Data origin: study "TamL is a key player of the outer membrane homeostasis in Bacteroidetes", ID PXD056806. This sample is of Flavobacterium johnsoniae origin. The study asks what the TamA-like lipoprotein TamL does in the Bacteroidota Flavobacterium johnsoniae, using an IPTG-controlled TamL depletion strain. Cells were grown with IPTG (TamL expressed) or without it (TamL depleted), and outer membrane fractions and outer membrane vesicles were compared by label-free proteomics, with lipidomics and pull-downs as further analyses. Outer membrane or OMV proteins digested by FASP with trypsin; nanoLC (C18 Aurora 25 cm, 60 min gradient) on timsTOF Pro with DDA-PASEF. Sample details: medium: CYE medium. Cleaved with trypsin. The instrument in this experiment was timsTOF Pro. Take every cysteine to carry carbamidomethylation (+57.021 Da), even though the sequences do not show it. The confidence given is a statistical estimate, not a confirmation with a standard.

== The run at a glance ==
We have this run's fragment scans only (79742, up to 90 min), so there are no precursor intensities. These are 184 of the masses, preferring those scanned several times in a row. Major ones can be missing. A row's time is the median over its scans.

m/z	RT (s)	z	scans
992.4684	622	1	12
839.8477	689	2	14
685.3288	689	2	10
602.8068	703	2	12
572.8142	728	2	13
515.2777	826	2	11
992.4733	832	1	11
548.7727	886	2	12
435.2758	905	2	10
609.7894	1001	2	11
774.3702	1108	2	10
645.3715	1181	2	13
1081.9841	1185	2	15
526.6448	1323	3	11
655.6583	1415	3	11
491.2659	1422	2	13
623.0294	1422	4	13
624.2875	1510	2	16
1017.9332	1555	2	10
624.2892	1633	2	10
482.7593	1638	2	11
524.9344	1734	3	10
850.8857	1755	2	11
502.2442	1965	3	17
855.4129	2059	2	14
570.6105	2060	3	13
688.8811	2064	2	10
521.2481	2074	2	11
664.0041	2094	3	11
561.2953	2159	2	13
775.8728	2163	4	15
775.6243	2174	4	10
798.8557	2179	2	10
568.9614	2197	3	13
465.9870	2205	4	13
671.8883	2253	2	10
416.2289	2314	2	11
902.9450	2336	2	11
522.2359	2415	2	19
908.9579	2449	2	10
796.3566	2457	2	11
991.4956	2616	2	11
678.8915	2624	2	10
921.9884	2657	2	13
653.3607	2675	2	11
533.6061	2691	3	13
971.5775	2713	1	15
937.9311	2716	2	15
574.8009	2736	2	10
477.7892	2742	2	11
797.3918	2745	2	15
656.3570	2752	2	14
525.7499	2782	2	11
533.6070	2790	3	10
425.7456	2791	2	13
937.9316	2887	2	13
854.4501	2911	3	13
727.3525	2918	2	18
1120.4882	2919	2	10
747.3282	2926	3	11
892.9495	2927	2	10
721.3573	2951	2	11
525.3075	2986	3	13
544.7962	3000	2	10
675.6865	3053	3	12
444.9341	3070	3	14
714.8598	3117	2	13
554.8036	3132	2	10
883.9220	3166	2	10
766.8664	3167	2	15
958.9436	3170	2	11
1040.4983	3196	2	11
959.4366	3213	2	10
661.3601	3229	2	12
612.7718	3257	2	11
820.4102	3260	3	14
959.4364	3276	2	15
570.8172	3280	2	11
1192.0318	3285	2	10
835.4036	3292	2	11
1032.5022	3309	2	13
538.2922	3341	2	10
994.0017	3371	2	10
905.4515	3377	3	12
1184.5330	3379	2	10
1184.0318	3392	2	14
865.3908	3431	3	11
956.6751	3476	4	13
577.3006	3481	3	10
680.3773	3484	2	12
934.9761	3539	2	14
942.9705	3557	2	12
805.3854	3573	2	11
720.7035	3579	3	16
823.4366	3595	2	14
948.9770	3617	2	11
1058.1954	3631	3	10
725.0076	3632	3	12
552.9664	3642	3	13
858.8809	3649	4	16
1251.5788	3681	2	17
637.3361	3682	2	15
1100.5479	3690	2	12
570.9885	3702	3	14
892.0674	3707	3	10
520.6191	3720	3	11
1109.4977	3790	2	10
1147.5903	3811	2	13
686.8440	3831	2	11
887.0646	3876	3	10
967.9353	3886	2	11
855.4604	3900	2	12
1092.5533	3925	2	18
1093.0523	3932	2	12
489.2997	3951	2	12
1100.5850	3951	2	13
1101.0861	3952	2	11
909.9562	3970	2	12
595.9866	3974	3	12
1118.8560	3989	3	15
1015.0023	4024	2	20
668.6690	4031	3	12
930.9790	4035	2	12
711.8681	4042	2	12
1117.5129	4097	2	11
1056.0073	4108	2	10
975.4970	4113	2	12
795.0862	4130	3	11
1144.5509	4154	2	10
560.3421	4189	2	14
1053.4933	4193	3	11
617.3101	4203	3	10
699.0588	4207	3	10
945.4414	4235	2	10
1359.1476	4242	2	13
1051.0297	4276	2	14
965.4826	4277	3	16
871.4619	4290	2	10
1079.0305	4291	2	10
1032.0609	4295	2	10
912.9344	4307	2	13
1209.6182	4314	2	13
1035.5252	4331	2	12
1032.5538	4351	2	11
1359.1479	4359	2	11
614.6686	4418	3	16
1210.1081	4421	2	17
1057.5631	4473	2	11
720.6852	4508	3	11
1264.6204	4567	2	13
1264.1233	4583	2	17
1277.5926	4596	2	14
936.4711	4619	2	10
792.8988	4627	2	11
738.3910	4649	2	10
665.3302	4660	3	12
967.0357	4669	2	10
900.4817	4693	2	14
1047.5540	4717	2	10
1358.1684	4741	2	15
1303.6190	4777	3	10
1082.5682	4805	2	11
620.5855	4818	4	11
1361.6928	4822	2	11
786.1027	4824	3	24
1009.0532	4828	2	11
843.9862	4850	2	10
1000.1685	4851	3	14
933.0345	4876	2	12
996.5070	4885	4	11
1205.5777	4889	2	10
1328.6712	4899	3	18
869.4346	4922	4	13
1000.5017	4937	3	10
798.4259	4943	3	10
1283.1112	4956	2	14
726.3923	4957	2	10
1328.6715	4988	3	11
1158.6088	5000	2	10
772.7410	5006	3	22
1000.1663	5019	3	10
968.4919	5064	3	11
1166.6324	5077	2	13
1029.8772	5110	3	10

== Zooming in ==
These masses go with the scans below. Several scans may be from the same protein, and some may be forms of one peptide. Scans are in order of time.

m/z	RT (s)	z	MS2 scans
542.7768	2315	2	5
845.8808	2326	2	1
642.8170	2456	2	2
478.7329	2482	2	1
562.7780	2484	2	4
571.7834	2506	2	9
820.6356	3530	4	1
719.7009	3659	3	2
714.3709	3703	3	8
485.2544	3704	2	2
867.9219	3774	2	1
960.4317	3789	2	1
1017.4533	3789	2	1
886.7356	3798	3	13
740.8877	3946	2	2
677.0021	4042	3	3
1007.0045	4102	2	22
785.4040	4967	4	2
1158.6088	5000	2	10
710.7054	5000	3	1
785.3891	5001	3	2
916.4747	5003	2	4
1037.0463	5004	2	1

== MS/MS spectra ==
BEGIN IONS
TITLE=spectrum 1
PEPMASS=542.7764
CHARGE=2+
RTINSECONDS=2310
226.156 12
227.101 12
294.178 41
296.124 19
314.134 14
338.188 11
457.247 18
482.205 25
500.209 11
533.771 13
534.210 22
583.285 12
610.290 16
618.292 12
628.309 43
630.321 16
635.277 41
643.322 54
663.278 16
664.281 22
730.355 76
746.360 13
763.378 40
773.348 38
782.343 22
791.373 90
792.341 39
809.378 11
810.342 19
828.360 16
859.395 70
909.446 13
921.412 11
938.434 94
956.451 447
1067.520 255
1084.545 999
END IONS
Marked peaks: 294.178 = y2, 457.247 = y3, 643.322 = y4, 730.355 = y5, 859.395 = y6, 956.451 = y7, 226.156 = b2, 628.309 = b5, 791.373 = b6, 938.434 = b7, 610.290 = b5-H2O, 773.348 = b6-H2O, 921.412 = b7-NH3, 763.378 = a6, 533.771 = precursor-H2O^2, 1084.545 = precursor, 296.124 = internal PES-H2O, 314.134 = internal PES, 663.278 = internal PESWY, 810.342 = internal PESWYF
Rank 1: KPESWYFK, secure, 99%
Protein: Outer membrane protein beta-barrel domain-containing protein (Fjoh_1311, A5FKD0)

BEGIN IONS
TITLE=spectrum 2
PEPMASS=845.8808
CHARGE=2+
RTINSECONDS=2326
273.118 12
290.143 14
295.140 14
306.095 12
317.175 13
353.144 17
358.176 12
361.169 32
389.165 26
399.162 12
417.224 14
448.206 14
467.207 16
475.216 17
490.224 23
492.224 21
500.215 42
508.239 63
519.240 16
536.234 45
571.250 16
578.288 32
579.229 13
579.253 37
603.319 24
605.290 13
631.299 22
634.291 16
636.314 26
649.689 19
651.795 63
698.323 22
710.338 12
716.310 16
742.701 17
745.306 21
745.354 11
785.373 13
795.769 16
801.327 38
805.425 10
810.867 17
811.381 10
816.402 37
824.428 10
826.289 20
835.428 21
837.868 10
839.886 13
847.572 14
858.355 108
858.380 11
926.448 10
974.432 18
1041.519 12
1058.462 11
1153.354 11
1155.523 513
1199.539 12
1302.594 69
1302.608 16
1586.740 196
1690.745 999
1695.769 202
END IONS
Marked peaks: 290.143 = y2, 492.224 = y4, 801.327 = y7, 858.355 = y8, 1058.462 = y10, 1155.523 = y11, 1302.594 = y12, 651.795 = y12^2, 716.310 = y13^2, 389.165 = b4, 536.234 = b5, 1199.539 = b12, 273.118 = y2-NH3, 361.169 = a4, 508.239 = a5, 1690.745 = precursor, 475.216 = internal TEFP
Rank 1: ASTEFPTVGGHDAMDR, secure, 99%
Protein: Outer membrane protein beta-barrel domain-containing protein (Fjoh_1311, A5FKD0)

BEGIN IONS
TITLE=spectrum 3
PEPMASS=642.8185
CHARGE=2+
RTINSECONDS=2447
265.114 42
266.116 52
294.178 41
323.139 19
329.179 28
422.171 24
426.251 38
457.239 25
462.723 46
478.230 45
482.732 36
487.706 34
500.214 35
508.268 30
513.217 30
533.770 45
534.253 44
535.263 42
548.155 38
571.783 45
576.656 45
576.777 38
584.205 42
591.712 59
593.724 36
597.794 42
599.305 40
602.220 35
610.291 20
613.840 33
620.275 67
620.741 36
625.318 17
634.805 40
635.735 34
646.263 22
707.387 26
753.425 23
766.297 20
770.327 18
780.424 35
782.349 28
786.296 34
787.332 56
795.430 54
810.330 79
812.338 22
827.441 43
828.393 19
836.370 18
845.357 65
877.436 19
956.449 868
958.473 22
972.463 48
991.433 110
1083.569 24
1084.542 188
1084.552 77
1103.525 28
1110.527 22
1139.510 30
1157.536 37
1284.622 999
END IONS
Compared with scan 1, the neutral mass is about 200.08 Da heavier. The peaks in common include scan 1's y2, y3 and y7. Moved by the same mass: that scan's b5 to 828.393 (b7 here).
Marked peaks: 294.178 = y2, 457.239 = y3, 956.449 = y7, 1084.542 = y8, 329.179 = b3, 828.393 = b7, 991.433 = b8, 533.770 = y8-H2O^2, 534.253 = y8-NH3^2, 487.706 = b8-NH3^2, 1284.622 = precursor
Rank 1: AEKPESWYFK, probable, 90%
Protein: Outer membrane protein beta-barrel domain-containing protein (Fjoh_1311, A5FKD0)

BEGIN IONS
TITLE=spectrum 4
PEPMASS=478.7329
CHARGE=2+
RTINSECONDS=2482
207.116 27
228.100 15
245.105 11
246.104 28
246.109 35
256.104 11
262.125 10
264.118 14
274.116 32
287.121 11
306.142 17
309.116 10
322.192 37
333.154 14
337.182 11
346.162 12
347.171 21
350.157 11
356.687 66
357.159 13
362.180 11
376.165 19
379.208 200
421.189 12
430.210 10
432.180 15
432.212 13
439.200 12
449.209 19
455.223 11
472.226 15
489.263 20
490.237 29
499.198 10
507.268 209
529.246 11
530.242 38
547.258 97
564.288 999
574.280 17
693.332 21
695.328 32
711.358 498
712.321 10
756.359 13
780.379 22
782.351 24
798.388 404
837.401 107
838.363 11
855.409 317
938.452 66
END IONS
Marked peaks: 322.192 = y2, 379.208 = y3, 507.268 = y4, 564.288 = y5, 711.358 = y6, 798.388 = y7, 855.409 = y8, 246.109 = b3, 782.351 = b8, 362.180 = y3-NH3, 490.237 = y4-NH3, 547.258 = y5-NH3, 780.379 = y7-H2O, 837.401 = y8-H2O, 228.100 = b3-H2O, 432.180 = b5-H2O, 333.154 = internal FGQ
Rank 1: TGSFGQGFR, secure, 99%
Protein: Outer membrane protein beta-barrel domain-containing protein (Fjoh_1311, A5FKD0)

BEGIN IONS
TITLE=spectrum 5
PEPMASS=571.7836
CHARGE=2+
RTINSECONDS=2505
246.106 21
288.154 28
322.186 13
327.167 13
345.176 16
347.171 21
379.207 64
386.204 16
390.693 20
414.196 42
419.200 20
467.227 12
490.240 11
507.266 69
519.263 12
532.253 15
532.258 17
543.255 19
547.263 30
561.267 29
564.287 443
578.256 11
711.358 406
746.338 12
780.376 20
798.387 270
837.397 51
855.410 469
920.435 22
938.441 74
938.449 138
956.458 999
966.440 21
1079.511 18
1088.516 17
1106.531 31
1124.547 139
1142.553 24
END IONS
Compared with scan 4, the neutral mass is about 186.10 Da heavier. Shared peaks include scan 4's y2, y3, y4, y5, y6, y7 and y8.
Marked peaks: 322.186 = y2, 379.207 = y3, 507.266 = y4, 564.287 = y5, 711.358 = y6, 798.387 = y7, 855.410 = y8, 956.458 = y9, 288.154 = b3, 345.176 = b4, 490.240 = y4-NH3, 547.263 = y5-NH3, 780.376 = y7-H2O, 390.693 = y7-H2O^2, 837.397 = y8-H2O, 419.200 = y8-H2O^2, 938.449 = y9-H2O, 519.263 = y10-H2O^2, 327.167 = b4-H2O, 414.196 = b5-H2O, 561.267 = b6-H2O, 746.338 = b8-H2O, 1142.553 = precursor, 246.106 = internal TGS
Rank 1: SVTGSFGQGFR, secure, 99%
Protein: Outer membrane protein beta-barrel domain-containing protein (Fjoh_1311, A5FKD0)

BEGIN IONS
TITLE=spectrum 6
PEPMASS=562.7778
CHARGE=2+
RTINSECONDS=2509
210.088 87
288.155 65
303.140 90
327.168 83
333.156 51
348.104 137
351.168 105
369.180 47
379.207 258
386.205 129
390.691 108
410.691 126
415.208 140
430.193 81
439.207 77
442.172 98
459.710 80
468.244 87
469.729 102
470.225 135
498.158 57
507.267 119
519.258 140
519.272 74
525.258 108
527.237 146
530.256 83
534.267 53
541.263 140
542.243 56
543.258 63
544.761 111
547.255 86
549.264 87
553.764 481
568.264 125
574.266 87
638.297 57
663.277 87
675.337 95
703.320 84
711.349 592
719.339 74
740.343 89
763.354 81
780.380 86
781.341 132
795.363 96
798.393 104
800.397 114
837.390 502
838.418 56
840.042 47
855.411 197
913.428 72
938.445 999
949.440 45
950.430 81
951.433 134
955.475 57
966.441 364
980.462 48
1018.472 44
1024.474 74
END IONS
Against scan 5, the neutral mass is about 18.01 Da lighter. Shared peaks include scan 5's b3, y3, y4 and y6. Shifted by that mass: scan 5's y7 to 780.380, y8 to 837.390, y9 to 938.445.
Marked peaks: 379.207 = y3, 507.267 = y4, 711.349 = y6, 780.380 = y7, 390.691 = y7^2, 837.390 = y8, 938.445 = y9, 469.729 = y9^2, 519.258 = y10^2, 288.155 = b3, 950.430 = b10, 547.255 = y5-NH3, 763.354 = y7-NH3, 410.691 = y8-NH3^2, 327.168 = b4-H2O, 543.258 = b6-H2O, 553.764 = precursor-H2O^2, 333.156 = internal FGQ
Rank 1: SVTGS(-18.01)FGQGFR, probable, 85%
Protein: Outer membrane protein beta-barrel domain-containing protein (Fjoh_1311, A5FKD0)

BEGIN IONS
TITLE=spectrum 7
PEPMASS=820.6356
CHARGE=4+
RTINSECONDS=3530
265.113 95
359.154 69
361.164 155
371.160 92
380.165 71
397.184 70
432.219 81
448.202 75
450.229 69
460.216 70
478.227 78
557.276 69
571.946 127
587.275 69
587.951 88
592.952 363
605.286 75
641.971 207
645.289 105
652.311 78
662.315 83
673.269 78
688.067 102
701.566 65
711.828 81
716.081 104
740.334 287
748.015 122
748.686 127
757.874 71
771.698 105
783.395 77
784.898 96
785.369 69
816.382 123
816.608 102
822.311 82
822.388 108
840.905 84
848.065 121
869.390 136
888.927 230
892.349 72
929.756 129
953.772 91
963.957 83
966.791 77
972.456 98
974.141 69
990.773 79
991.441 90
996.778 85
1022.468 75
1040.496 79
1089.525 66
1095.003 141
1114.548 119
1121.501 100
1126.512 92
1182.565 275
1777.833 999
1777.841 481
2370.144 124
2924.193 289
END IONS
Marked peaks: 557.276 = y10^2, 711.828 = y13^2, 740.334 = y14^2, 888.927 = y17^2, 592.952 = y17^3, 641.971 = y18^3, 478.227 = b5, 1126.512 = b11, 460.216 = b5-H2O, 1022.468 = b10-NH3, 816.382 = precursor-NH3^4
Rank 1: LGGSYFNQTASTEFPTVGGHDAM(+15.99)DRTYVGGK, uncertain, 60%
Protein: Outer membrane protein beta-barrel domain-containing protein (Fjoh_1311, A5FKD0), if the peptide is right

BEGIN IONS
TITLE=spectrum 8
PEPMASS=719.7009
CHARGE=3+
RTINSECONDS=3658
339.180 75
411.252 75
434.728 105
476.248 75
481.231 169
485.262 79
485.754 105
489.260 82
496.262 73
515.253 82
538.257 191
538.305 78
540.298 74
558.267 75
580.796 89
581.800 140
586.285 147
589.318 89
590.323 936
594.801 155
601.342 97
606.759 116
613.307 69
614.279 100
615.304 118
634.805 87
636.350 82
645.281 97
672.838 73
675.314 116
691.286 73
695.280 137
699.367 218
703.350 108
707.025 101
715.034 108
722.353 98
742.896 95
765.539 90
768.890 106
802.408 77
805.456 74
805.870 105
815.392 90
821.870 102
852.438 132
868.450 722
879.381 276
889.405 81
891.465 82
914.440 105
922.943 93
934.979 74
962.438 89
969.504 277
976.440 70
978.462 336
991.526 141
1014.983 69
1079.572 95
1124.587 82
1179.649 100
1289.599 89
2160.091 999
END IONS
Marked peaks: 868.450 = y8, 434.728 = y8^2, 969.504 = y9, 485.262 = y9^2, 1179.649 = y11, 590.323 = y11^2, 1014.983 = y19^2, 879.381 = b8, 978.462 = b9, 538.257 = b10^2, 594.801 = b11^2, 476.248 = y9-H2O^2, 581.800 = y11-NH3^2, 558.267 = b5-H2O, 815.392 = b8-CH4SO, 1124.587 = b11-CH4SO, 586.285 = b11-NH3^2
Rank 1: KM(+15.99)AQTTSDVPITPAGVYSFK, probable, 90%
Protein: Outer membrane protein beta-barrel domain-containing protein (Fjoh_1311, A5FKD0)

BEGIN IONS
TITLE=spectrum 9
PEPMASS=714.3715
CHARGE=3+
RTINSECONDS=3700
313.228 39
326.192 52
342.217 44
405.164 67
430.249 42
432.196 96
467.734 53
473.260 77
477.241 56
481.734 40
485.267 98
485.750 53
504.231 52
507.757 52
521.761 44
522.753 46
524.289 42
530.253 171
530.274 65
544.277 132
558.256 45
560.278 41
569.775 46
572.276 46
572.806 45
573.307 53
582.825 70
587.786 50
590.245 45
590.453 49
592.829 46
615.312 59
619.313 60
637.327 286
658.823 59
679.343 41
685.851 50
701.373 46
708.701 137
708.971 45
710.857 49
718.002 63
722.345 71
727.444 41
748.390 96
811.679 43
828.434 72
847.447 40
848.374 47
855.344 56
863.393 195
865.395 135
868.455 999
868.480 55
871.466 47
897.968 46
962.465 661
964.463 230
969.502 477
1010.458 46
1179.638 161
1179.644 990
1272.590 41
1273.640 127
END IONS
Relative to scan 8, the neutral mass is about 15.99 Da lighter. Shared peaks include scan 8's y8, y9 and y11. Moved by the same mass, divided by the ion's charge: that scan's b8 to 863.393, b9 to 962.465, b10^2 to 530.253.
Marked peaks: 544.277 = y4, 868.455 = y8, 969.502 = y9, 1179.638 = y11, 560.278 = b5, 863.393 = b8, 432.196 = b8^2, 962.465 = b9, 481.734 = b9^2, 530.253 = b10^2, 1273.640 = b12, 637.327 = b12^2, 685.851 = b13^2, 708.701 = precursor-NH3^3, 405.164 = internal TTSD
Rank 1: KMAQTTSDVPITPAGVYSFK, probable, 90%
Protein: Outer membrane protein beta-barrel domain-containing protein (Fjoh_1311, A5FKD0)

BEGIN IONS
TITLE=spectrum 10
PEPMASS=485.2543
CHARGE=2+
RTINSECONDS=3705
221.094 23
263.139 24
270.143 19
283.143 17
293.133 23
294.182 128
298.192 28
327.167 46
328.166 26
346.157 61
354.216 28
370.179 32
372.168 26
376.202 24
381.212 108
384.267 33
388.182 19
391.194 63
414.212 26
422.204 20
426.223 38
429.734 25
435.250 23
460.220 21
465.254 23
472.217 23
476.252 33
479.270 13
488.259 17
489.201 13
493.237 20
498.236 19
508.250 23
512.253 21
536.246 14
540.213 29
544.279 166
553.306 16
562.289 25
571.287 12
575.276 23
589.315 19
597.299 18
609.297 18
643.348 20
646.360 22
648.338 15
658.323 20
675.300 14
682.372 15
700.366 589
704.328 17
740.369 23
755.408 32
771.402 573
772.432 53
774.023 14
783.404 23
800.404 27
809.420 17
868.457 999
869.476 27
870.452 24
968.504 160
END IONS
Marked peaks: 294.182 = y2, 381.212 = y3, 544.279 = y4, 643.348 = y5, 700.366 = y6, 771.402 = y7, 868.457 = y8, 270.143 = b3, 327.167 = b4, 426.223 = y8-NH3^2, 571.287 = b6-H2O, 658.323 = b7-H2O, 476.252 = precursor-H2O^2, 263.139 = internal VY
Rank 1: TPAGVYSFK, secure, 99%
Protein: Outer membrane protein beta-barrel domain-containing protein (Fjoh_1311, A5FKD0)

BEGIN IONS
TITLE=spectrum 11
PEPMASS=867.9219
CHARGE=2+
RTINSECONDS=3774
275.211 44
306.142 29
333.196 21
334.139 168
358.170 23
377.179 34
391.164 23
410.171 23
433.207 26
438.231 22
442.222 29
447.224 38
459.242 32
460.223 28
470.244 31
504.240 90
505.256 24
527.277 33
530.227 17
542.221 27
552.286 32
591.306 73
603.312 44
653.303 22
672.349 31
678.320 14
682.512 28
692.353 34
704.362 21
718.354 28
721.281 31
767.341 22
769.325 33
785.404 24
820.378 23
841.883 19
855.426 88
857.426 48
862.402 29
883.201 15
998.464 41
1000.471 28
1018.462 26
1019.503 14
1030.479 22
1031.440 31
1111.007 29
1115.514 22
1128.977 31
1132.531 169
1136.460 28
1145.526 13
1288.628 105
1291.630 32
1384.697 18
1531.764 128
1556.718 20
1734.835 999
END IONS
Marked peaks: 275.211 = y2, 591.306 = y5, 692.353 = y6, 855.426 = y7, 1132.531 = y9, 1288.628 = y11, 334.139 = b3, 447.224 = b4, 504.240 = b5, 603.312 = b6, 1000.471 = y8-H2O, 1115.514 = y9-NH3, 1384.697 = y12-NH3, 862.402 = b8-H2O, 306.142 = a3, 1734.835 = precursor, 358.170 = internal NDK, 377.179 = internal VNY, 542.221 = internal NYYT
Rank 1: GFELGVNYYTSNDKK, secure, 99%
Protein: Outer membrane protein beta-barrel domain-containing protein (Fjoh_1311, A5FKD0)

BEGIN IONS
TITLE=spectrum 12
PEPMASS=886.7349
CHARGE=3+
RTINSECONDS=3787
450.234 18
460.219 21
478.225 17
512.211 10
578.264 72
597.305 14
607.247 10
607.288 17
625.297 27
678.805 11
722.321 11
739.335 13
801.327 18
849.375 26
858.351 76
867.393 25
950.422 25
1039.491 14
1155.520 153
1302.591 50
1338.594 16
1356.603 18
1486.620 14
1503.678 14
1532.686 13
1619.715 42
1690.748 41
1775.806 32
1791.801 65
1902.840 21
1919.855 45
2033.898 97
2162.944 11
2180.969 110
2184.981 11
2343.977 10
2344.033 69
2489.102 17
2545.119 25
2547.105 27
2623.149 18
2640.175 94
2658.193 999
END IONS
Compared with scan 2, the neutral mass is about 967.44 Da heavier. Shared peaks include scan 2's y7, y8, y11 and y12. Shifted by that mass: that scan's b4 to 1356.603 (b13 here), b5 to 1503.678 (b14 here).
Marked peaks: 607.247 = y5, 801.327 = y7, 858.351 = y8, 1155.520 = y11, 578.264 = y11^2, 1302.591 = y12, 1532.686 = y14, 1619.715 = y15, 1690.748 = y16, 1791.801 = y17, 1919.855 = y18, 2033.898 = y19, 2180.969 = y20, 2344.033 = y21, 2545.119 = y24, 478.225 = b5, 625.297 = b6, 739.335 = b7, 867.393 = b8, 1039.491 = b10, 1356.603 = b13, 1503.678 = b14, 1902.840 = y18-NH3, 2162.944 = y20-H2O, 460.219 = b5-H2O, 607.288 = b6-H2O, 722.321 = b7-NH3, 1338.594 = b13-H2O, 450.234 = a5, 597.305 = a6, 2658.193 = precursor, 512.211 = internal SYFN
Rank 1: LGGSYFNQTASTEFPTVGGHDAMDR, secure, 99%
Protein: Outer membrane protein beta-barrel domain-containing protein (Fjoh_1311, A5FKD0)

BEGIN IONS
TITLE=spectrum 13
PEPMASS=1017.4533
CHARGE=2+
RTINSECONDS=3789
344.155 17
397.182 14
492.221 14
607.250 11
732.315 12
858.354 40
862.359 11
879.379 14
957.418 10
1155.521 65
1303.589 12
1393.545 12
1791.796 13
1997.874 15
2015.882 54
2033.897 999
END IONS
Relative to scan 2, this peptide measures about 343.14 Da heavier. Shared peaks include that scan's y4, y8 and y11. Shifted by that mass: scan 2's b4 to 732.315 (b7 here), b5 to 879.379 (b8 here).
Marked peaks: 492.221 = y4, 607.250 = y5, 858.354 = y8, 957.418 = y9, 1155.521 = y11, 1791.796 = y17, 344.155 = b3, 732.315 = b7, 879.379 = b8, 397.182 = b4-H2O, 862.359 = b8-NH3, 2033.897 = precursor
Rank 1: NQTASTEFPTVGGHDAMDR, probable, 90%
Protein: Outer membrane protein beta-barrel domain-containing protein (Fjoh_1311, A5FKD0)

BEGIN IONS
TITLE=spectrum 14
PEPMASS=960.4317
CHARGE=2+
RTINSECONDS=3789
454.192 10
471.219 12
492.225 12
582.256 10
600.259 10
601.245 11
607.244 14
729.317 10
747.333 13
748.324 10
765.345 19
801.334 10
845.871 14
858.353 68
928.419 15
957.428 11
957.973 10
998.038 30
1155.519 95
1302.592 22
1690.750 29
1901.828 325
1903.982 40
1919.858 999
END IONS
Compared with scan 13, this peptide measures about 114.04 Da lighter. Recurring here: that scan's y4, y5, y8, y9 and y11. Moved by the same mass: that scan's b8 to 765.345 (b7 here).
Marked peaks: 492.225 = y4, 607.244 = y5, 801.334 = y7, 858.353 = y8, 957.428 = y9, 1155.519 = y11, 1302.592 = y12, 1690.750 = y16, 845.871 = y16^2, 765.345 = b7, 471.219 = b5-H2O, 600.259 = b6-H2O, 601.245 = b6-NH3, 747.333 = b7-H2O, 748.324 = b7-NH3, 1919.858 = precursor
Rank 1: QTASTEFPTVGGHDAMDR, probable, 90%
Protein: Outer membrane protein beta-barrel domain-containing protein (Fjoh_1311, A5FKD0)

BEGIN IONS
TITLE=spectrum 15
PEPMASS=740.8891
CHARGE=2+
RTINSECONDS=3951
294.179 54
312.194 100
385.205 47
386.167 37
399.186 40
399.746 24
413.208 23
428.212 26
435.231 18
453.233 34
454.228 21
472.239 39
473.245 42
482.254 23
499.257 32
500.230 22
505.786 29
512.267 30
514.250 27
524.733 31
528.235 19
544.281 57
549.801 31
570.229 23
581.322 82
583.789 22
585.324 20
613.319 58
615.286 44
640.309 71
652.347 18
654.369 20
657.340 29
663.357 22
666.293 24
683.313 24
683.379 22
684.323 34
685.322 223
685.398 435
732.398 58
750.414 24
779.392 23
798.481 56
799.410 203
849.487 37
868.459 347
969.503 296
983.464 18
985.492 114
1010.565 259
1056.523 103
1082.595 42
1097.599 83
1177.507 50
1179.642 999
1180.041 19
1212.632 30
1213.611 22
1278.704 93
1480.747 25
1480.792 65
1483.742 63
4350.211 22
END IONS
Against scan 10, this peptide measures about 511.27 Da heavier. Recurring here: that scan's y2, y4 and y8.
Marked peaks: 294.179 = y2, 544.281 = y4, 868.459 = y8, 969.503 = y9, 1082.595 = y10, 1179.642 = y11, 1278.704 = y12, 399.186 = b4, 512.267 = b5, 613.319 = b6, 581.322 = y11-H2O^2, 585.324 = a6, 312.194 = internal PIT
Rank 1: SDVPITPAGVYSFK, secure, 99%
Protein: Outer membrane protein beta-barrel domain-containing protein (Fjoh_1311, A5FKD0)

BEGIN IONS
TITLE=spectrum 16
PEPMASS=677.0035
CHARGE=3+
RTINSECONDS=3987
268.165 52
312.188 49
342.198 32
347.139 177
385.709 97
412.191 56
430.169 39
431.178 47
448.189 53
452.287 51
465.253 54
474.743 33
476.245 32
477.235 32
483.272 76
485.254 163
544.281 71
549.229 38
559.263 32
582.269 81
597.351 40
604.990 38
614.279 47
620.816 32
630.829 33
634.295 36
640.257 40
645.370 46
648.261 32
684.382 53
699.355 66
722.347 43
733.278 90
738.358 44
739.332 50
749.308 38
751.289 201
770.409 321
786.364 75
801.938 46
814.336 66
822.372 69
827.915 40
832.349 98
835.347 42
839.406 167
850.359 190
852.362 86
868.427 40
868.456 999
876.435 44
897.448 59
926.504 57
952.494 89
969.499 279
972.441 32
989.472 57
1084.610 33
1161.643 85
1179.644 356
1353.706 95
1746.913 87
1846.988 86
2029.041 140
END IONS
Relative to scan 8, the neutral mass is about 128.09 Da lighter. The peaks in common include that scan's y8, y9, y9^2 and y11. Moved by the same mass: that scan's b8 to 751.289 (b7 here), b9 to 850.359 (b8 here).
Marked peaks: 544.281 = y4, 868.456 = y8, 969.499 = y9, 485.254 = y9^2, 1179.644 = y11, 347.139 = b3, 448.189 = b4, 549.229 = b5, 751.289 = b7, 850.359 = b8, 952.494 = y9-NH3, 476.245 = y9-H2O^2, 1161.643 = y11-H2O, 897.448 = y17-NH3^2, 430.169 = b4-H2O, 733.278 = b7-H2O, 786.364 = b8-CH4SO, 832.349 = b8-H2O
Rank 1: M(+15.99)AQTTSDVPITPAGVYSFK, probable, 90%
Protein: Outer membrane protein beta-barrel domain-containing protein (Fjoh_1311, A5FKD0)

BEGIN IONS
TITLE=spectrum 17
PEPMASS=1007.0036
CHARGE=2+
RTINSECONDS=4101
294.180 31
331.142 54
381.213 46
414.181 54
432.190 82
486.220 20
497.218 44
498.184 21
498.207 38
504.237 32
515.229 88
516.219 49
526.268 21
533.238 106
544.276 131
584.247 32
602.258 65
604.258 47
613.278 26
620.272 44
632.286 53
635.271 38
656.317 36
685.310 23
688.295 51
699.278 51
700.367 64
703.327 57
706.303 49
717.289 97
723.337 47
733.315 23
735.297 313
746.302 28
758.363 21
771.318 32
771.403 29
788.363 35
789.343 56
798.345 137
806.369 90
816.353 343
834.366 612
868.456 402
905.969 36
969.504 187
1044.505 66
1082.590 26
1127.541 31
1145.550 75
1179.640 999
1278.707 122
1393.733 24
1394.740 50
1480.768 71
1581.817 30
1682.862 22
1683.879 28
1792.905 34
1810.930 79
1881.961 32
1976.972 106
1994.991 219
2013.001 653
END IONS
Relative to scan 16, the neutral mass is about 16.00 Da lighter. Recurring here: that scan's y4, y8, y9 and y11. Moved by the same mass: scan 16's b3 to 331.142, b4 to 432.190, b5 to 533.238, b7 to 735.297, b8 to 834.366.
Marked peaks: 294.180 = y2, 381.213 = y3, 544.276 = y4, 700.367 = y6, 771.403 = y7, 868.456 = y8, 969.504 = y9, 1082.590 = y10, 1179.640 = y11, 1278.707 = y12, 1393.733 = y13, 1480.768 = y14, 1581.817 = y15, 1682.862 = y16, 1810.930 = y17, 905.969 = y17^2, 1881.961 = y18, 331.142 = b3, 432.190 = b4, 533.238 = b5, 620.272 = b6, 735.297 = b7, 834.366 = b8, 1044.505 = b10, 1145.550 = b11, 526.268 = y4-H2O, 1792.905 = y17-H2O, 414.181 = b4-H2O, 515.229 = b5-H2O, 602.258 = b6-H2O, 717.289 = b7-H2O, 816.353 = b8-H2O, 1127.541 = b11-H2O, 806.369 = a8, 2013.001 = precursor, 1683.879 = y16 M+1
Rank 1: MAQTTSDVPITPAGVYSFK, secure, 99%
Protein: Outer membrane protein beta-barrel domain-containing protein (Fjoh_1311, A5FKD0)

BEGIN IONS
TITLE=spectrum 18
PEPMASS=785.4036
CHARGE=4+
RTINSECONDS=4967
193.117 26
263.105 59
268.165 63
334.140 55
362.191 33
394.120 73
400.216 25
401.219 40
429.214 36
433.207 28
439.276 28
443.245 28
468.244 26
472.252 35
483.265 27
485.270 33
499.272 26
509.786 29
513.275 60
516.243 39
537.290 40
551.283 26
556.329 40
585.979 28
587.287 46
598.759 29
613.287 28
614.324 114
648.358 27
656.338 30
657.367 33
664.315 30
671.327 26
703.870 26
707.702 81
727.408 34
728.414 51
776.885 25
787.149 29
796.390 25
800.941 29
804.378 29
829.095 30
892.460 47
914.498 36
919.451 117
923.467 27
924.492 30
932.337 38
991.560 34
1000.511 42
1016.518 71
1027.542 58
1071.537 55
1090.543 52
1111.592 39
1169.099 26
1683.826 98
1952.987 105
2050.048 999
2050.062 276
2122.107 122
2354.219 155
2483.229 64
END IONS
Marked peaks: 776.885 = y13^2, 1683.826 = y14, 1952.987 = y17, 2050.048 = y18, 707.702 = y19^3, 485.270 = b5, 657.367 = b7, 919.451 = b9, 1016.518 = y18-H2O^2, 468.244 = b5-NH3, 1000.511 = b10-H2O, 1071.537 = b11-H2O, 1169.099 = b23-H2O^2, 263.105 = internal FD, 268.165 = internal VAP, 334.140 = internal AFD, 400.216 = internal GQIT, 401.219 = internal AVVM, 433.207 = internal AFDV
Rank 1: SVGQITAFDVAPAVVMFLGEHKGFEPYTK, probable, 90%
Protein: Outer membrane protein beta-barrel domain-containing protein (Fjoh_1311, A5FKD0)

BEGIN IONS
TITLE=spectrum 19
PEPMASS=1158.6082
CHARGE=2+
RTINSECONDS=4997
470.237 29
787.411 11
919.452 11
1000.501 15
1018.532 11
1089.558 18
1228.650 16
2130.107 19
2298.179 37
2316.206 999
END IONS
Marked peaks: 470.237 = y4, 2130.107 = y20, 919.452 = b9, 1089.558 = b11, 1000.501 = b10-H2O, 2316.206 = precursor
Rank 1: SVGQITAFDVAPAVVMFLGEHK, uncertain, 60%
Protein: Outer membrane protein beta-barrel domain-containing protein (Fjoh_1311, A5FKD0), if the peptide is right

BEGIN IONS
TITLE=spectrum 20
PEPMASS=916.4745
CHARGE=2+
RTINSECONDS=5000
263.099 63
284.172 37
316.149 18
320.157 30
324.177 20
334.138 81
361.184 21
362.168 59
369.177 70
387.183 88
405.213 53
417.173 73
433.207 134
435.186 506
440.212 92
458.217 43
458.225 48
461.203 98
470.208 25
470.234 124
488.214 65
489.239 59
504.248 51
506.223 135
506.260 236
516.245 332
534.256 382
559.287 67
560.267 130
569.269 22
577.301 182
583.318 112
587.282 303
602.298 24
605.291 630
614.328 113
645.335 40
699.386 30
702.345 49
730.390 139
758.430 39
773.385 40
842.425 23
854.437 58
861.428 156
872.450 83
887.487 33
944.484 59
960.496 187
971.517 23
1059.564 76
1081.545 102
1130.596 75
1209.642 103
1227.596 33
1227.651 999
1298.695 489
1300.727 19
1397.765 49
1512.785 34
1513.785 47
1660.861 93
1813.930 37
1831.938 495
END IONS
Marked peaks: 284.172 = y2, 470.234 = y4, 583.318 = y5, 730.390 = y6, 861.428 = y7, 960.496 = y8, 1059.564 = y9, 1130.596 = y10, 1227.651 = y11, 614.328 = y11^2, 1298.695 = y12, 1397.765 = y13, 699.386 = y13^2, 1512.785 = y14, 320.157 = b3, 435.186 = b4, 534.256 = b5, 605.291 = b6, 702.345 = b7, 773.385 = b8, 872.450 = b9, 971.517 = b10, 1209.642 = y11-H2O, 417.173 = b4-H2O, 516.245 = b5-H2O, 587.282 = b6-H2O, 854.437 = b9-H2O, 506.260 = a5, 577.301 = a6, 1831.938 = precursor, 334.138 = internal AFD, 362.168 = internal FDV, 433.207 = internal AFDV, 1513.785 = y14 M+1
Rank 1: TAFDVAPAVVMFLGEHK, secure, 99%
Protein: Outer membrane protein beta-barrel domain-containing protein (Fjoh_1311, A5FKD0)

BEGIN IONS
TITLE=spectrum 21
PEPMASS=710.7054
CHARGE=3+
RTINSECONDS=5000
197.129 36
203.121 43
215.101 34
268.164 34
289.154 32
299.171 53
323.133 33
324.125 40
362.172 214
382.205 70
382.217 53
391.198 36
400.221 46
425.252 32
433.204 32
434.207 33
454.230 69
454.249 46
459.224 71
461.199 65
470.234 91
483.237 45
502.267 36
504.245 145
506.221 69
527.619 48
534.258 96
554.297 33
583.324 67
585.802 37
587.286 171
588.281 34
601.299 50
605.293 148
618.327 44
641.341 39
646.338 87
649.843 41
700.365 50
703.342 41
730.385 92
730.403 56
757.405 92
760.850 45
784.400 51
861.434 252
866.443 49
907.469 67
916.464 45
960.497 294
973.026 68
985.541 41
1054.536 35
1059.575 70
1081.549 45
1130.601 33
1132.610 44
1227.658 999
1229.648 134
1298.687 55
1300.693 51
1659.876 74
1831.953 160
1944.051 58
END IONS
Relative to scan 20, the neutral mass is about 298.16 Da heavier. Shared peaks include that scan's y5, y6, y7, y8, y9, y10, y11 and y12. Moved by the same mass: that scan's b3 to 618.327 (b6 here).
Marked peaks: 470.234 = y4, 583.324 = y5, 730.385 = y6, 861.434 = y7, 960.497 = y8, 1059.575 = y9, 1130.601 = y10, 1227.658 = y11, 1298.687 = y12, 649.843 = y12^2, 1659.876 = y15, 1831.953 = y17, 916.464 = y17^2, 973.026 = y18^2, 299.171 = b3, 400.221 = b4, 618.327 = b6, 641.341 = y12-NH3^2, 907.469 = y17-H2O^2, 382.205 = b4-H2O, 454.230 = b5-NH3, 601.299 = b6-NH3, 1054.536 = b11-NH3, 268.164 = internal VAP, 362.172 = internal FDV
Rank 1: GQITAFDVAPAVVMFLGEHK, secure, 99%
Protein: Outer membrane protein beta-barrel domain-containing protein (Fjoh_1311, A5FKD0)

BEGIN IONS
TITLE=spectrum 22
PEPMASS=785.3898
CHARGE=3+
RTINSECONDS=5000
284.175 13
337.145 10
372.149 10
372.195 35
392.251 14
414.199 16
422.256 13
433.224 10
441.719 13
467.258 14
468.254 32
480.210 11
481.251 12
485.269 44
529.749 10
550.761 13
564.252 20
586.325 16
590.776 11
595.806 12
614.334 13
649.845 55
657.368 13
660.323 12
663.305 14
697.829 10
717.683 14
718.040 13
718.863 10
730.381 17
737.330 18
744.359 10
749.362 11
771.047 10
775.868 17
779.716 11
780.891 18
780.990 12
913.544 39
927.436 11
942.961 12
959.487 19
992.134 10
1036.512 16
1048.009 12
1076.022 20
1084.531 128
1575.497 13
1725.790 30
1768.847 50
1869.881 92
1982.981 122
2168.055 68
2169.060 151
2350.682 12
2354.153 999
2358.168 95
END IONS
Marked peaks: 284.175 = y2, 730.381 = y6, 614.334 = y11^2, 649.845 = y12^2, 775.868 = y14^2, 1768.847 = y16, 1869.881 = y17, 1982.981 = y18, 2168.055 = y20, 1084.531 = y20^2, 372.195 = b4, 485.269 = b5, 586.325 = b6, 657.368 = b7, 1076.022 = y20-NH3^2, 467.258 = b5-H2O, 468.254 = b5-NH3, 779.716 = precursor-NH3^3, 2354.153 = precursor, 2169.060 = y20 M+1
Rank 1: SVGQITAFDVAPAVVMFLGEHK plus a calcium ion in place of two protons (+37.947 Da), site not determined, uncertain, 40%
Protein: Outer membrane protein beta-barrel domain-containing protein (Fjoh_1311, A5FKD0), if the peptide is right

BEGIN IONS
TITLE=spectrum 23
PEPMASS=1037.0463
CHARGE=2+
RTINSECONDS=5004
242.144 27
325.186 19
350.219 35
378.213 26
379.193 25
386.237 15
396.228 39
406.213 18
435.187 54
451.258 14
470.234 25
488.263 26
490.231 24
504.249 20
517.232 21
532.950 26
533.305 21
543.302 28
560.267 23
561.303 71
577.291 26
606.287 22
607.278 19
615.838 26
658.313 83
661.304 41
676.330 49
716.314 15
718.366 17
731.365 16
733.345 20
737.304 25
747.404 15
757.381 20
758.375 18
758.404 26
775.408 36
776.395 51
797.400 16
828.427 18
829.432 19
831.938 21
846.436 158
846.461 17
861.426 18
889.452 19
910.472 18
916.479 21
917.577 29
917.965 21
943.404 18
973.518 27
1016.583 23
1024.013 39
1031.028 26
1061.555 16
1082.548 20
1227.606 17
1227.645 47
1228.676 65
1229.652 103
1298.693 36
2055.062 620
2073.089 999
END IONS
Relative to scan 21, the neutral mass is about 57.02 Da lighter. Shared peaks include scan 21's y4, y7, y11, y12 and y17^2. Moved by the same mass: that scan's b6 to 561.303 (b5 here).
Marked peaks: 470.234 = y4, 861.426 = y7, 1227.645 = y11, 1298.693 = y12, 916.479 = y17^2, 561.303 = b5, 676.330 = b6, 775.408 = b7, 846.436 = b8, 325.186 = b3-H2O, 396.228 = b4-H2O, 543.302 = b5-H2O, 658.313 = b6-H2O, 757.381 = b7-H2O, 758.375 = b7-NH3, 828.427 = b8-H2O, 533.305 = a5, 747.404 = a7, 2073.089 = precursor, 829.432 = b8-H2O M+1
Rank 1: QITAFDVAPAVVMFLGEHK, probable, 90%
Protein: Outer membrane protein beta-barrel domain-containing protein (Fjoh_1311, A5FKD0)

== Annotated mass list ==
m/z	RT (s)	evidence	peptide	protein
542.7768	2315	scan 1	KPESWYFK	Outer membrane protein beta-barrel domain-containing protein (A5FKD0)
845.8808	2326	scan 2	ASTEFPTVGGHDAMDR	Outer membrane protein beta-barrel domain-containing protein (A5FKD0)
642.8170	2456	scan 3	AEKPESWYFK	Outer membrane protein beta-barrel domain-containing protein (A5FKD0)
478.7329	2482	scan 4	TGSFGQGFR	Outer membrane protein beta-barrel domain-containing protein (A5FKD0)
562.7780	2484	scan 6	SVTGS(-18.01)FGQGFR	Outer membrane protein beta-barrel domain-containing protein (A5FKD0)
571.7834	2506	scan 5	SVTGSFGQGFR	Outer membrane protein beta-barrel domain-containing protein (A5FKD0)
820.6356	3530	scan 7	LGGSYFNQTASTEFPTVGGHDAM(+15.99)DRTYVGGK (uncertain)	Outer membrane protein beta-barrel domain-containing protein (A5FKD0), if the peptide is right
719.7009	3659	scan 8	KM(+15.99)AQTTSDVPITPAGVYSFK	Outer membrane protein beta-barrel domain-containing protein (A5FKD0)
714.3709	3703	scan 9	KMAQTTSDVPITPAGVYSFK	Outer membrane protein beta-barrel domain-containing protein (A5FKD0)
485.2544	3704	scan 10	TPAGVYSFK	Outer membrane protein beta-barrel domain-containing protein (A5FKD0)
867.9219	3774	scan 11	GFELGVNYYTSNDKK	Outer membrane protein beta-barrel domain-containing protein (A5FKD0)
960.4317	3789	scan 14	QTASTEFPTVGGHDAMDR	Outer membrane protein beta-barrel domain-containing protein (A5FKD0)
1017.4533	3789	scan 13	NQTASTEFPTVGGHDAMDR	Outer membrane protein beta-barrel domain-containing protein (A5FKD0)
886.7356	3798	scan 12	LGGSYFNQTASTEFPTVGGHDAMDR	Outer membrane protein beta-barrel domain-containing protein (A5FKD0)
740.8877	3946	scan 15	SDVPITPAGVYSFK	Outer membrane protein beta-barrel domain-containing protein (A5FKD0)
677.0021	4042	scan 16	M(+15.99)AQTTSDVPITPAGVYSFK	Outer membrane protein beta-barrel domain-containing protein (A5FKD0)
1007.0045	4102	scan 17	MAQTTSDVPITPAGVYSFK	Outer membrane protein beta-barrel domain-containing protein (A5FKD0)
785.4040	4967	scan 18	SVGQITAFDVAPAVVMFLGEHKGFEPYTK	Outer membrane protein beta-barrel domain-containing protein (A5FKD0)
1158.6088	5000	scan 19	SVGQITAFDVAPAVVMFLGEHK (uncertain)	Outer membrane protein beta-barrel domain-containing protein (A5FKD0), if the peptide is right
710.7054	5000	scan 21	GQITAFDVAPAVVMFLGEHK	Outer membrane protein beta-barrel domain-containing protein (A5FKD0)
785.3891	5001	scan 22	SVGQITAFDVAPAVVMFLGEHK with a calcium ion in place of two protons (+37.947 Da); the site is not settled (only a guess)	Outer membrane protein beta-barrel domain-containing protein (A5FKD0), if the peptide is right
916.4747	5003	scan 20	TAFDVAPAVVMFLGEHK	Outer membrane protein beta-barrel domain-containing protein (A5FKD0)
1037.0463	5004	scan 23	QITAFDVAPAVVMFLGEHK	Outer membrane protein beta-barrel domain-containing protein (A5FKD0)

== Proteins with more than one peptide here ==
- Scans 1, 2, 3, 4, 5, 6, 8, 9, 10, 11, 12, 13, 14, 15, 16, 17, 18, 20, 21 and 23: 17 peptides of Outer membrane protein beta-barrel domain-containing protein (Fjoh_1311, A5FKD0). These scans cover residues 24-58, 70-80 and 94-156 of its 308 residues. Scans 7, 19 and 22 may belong here too.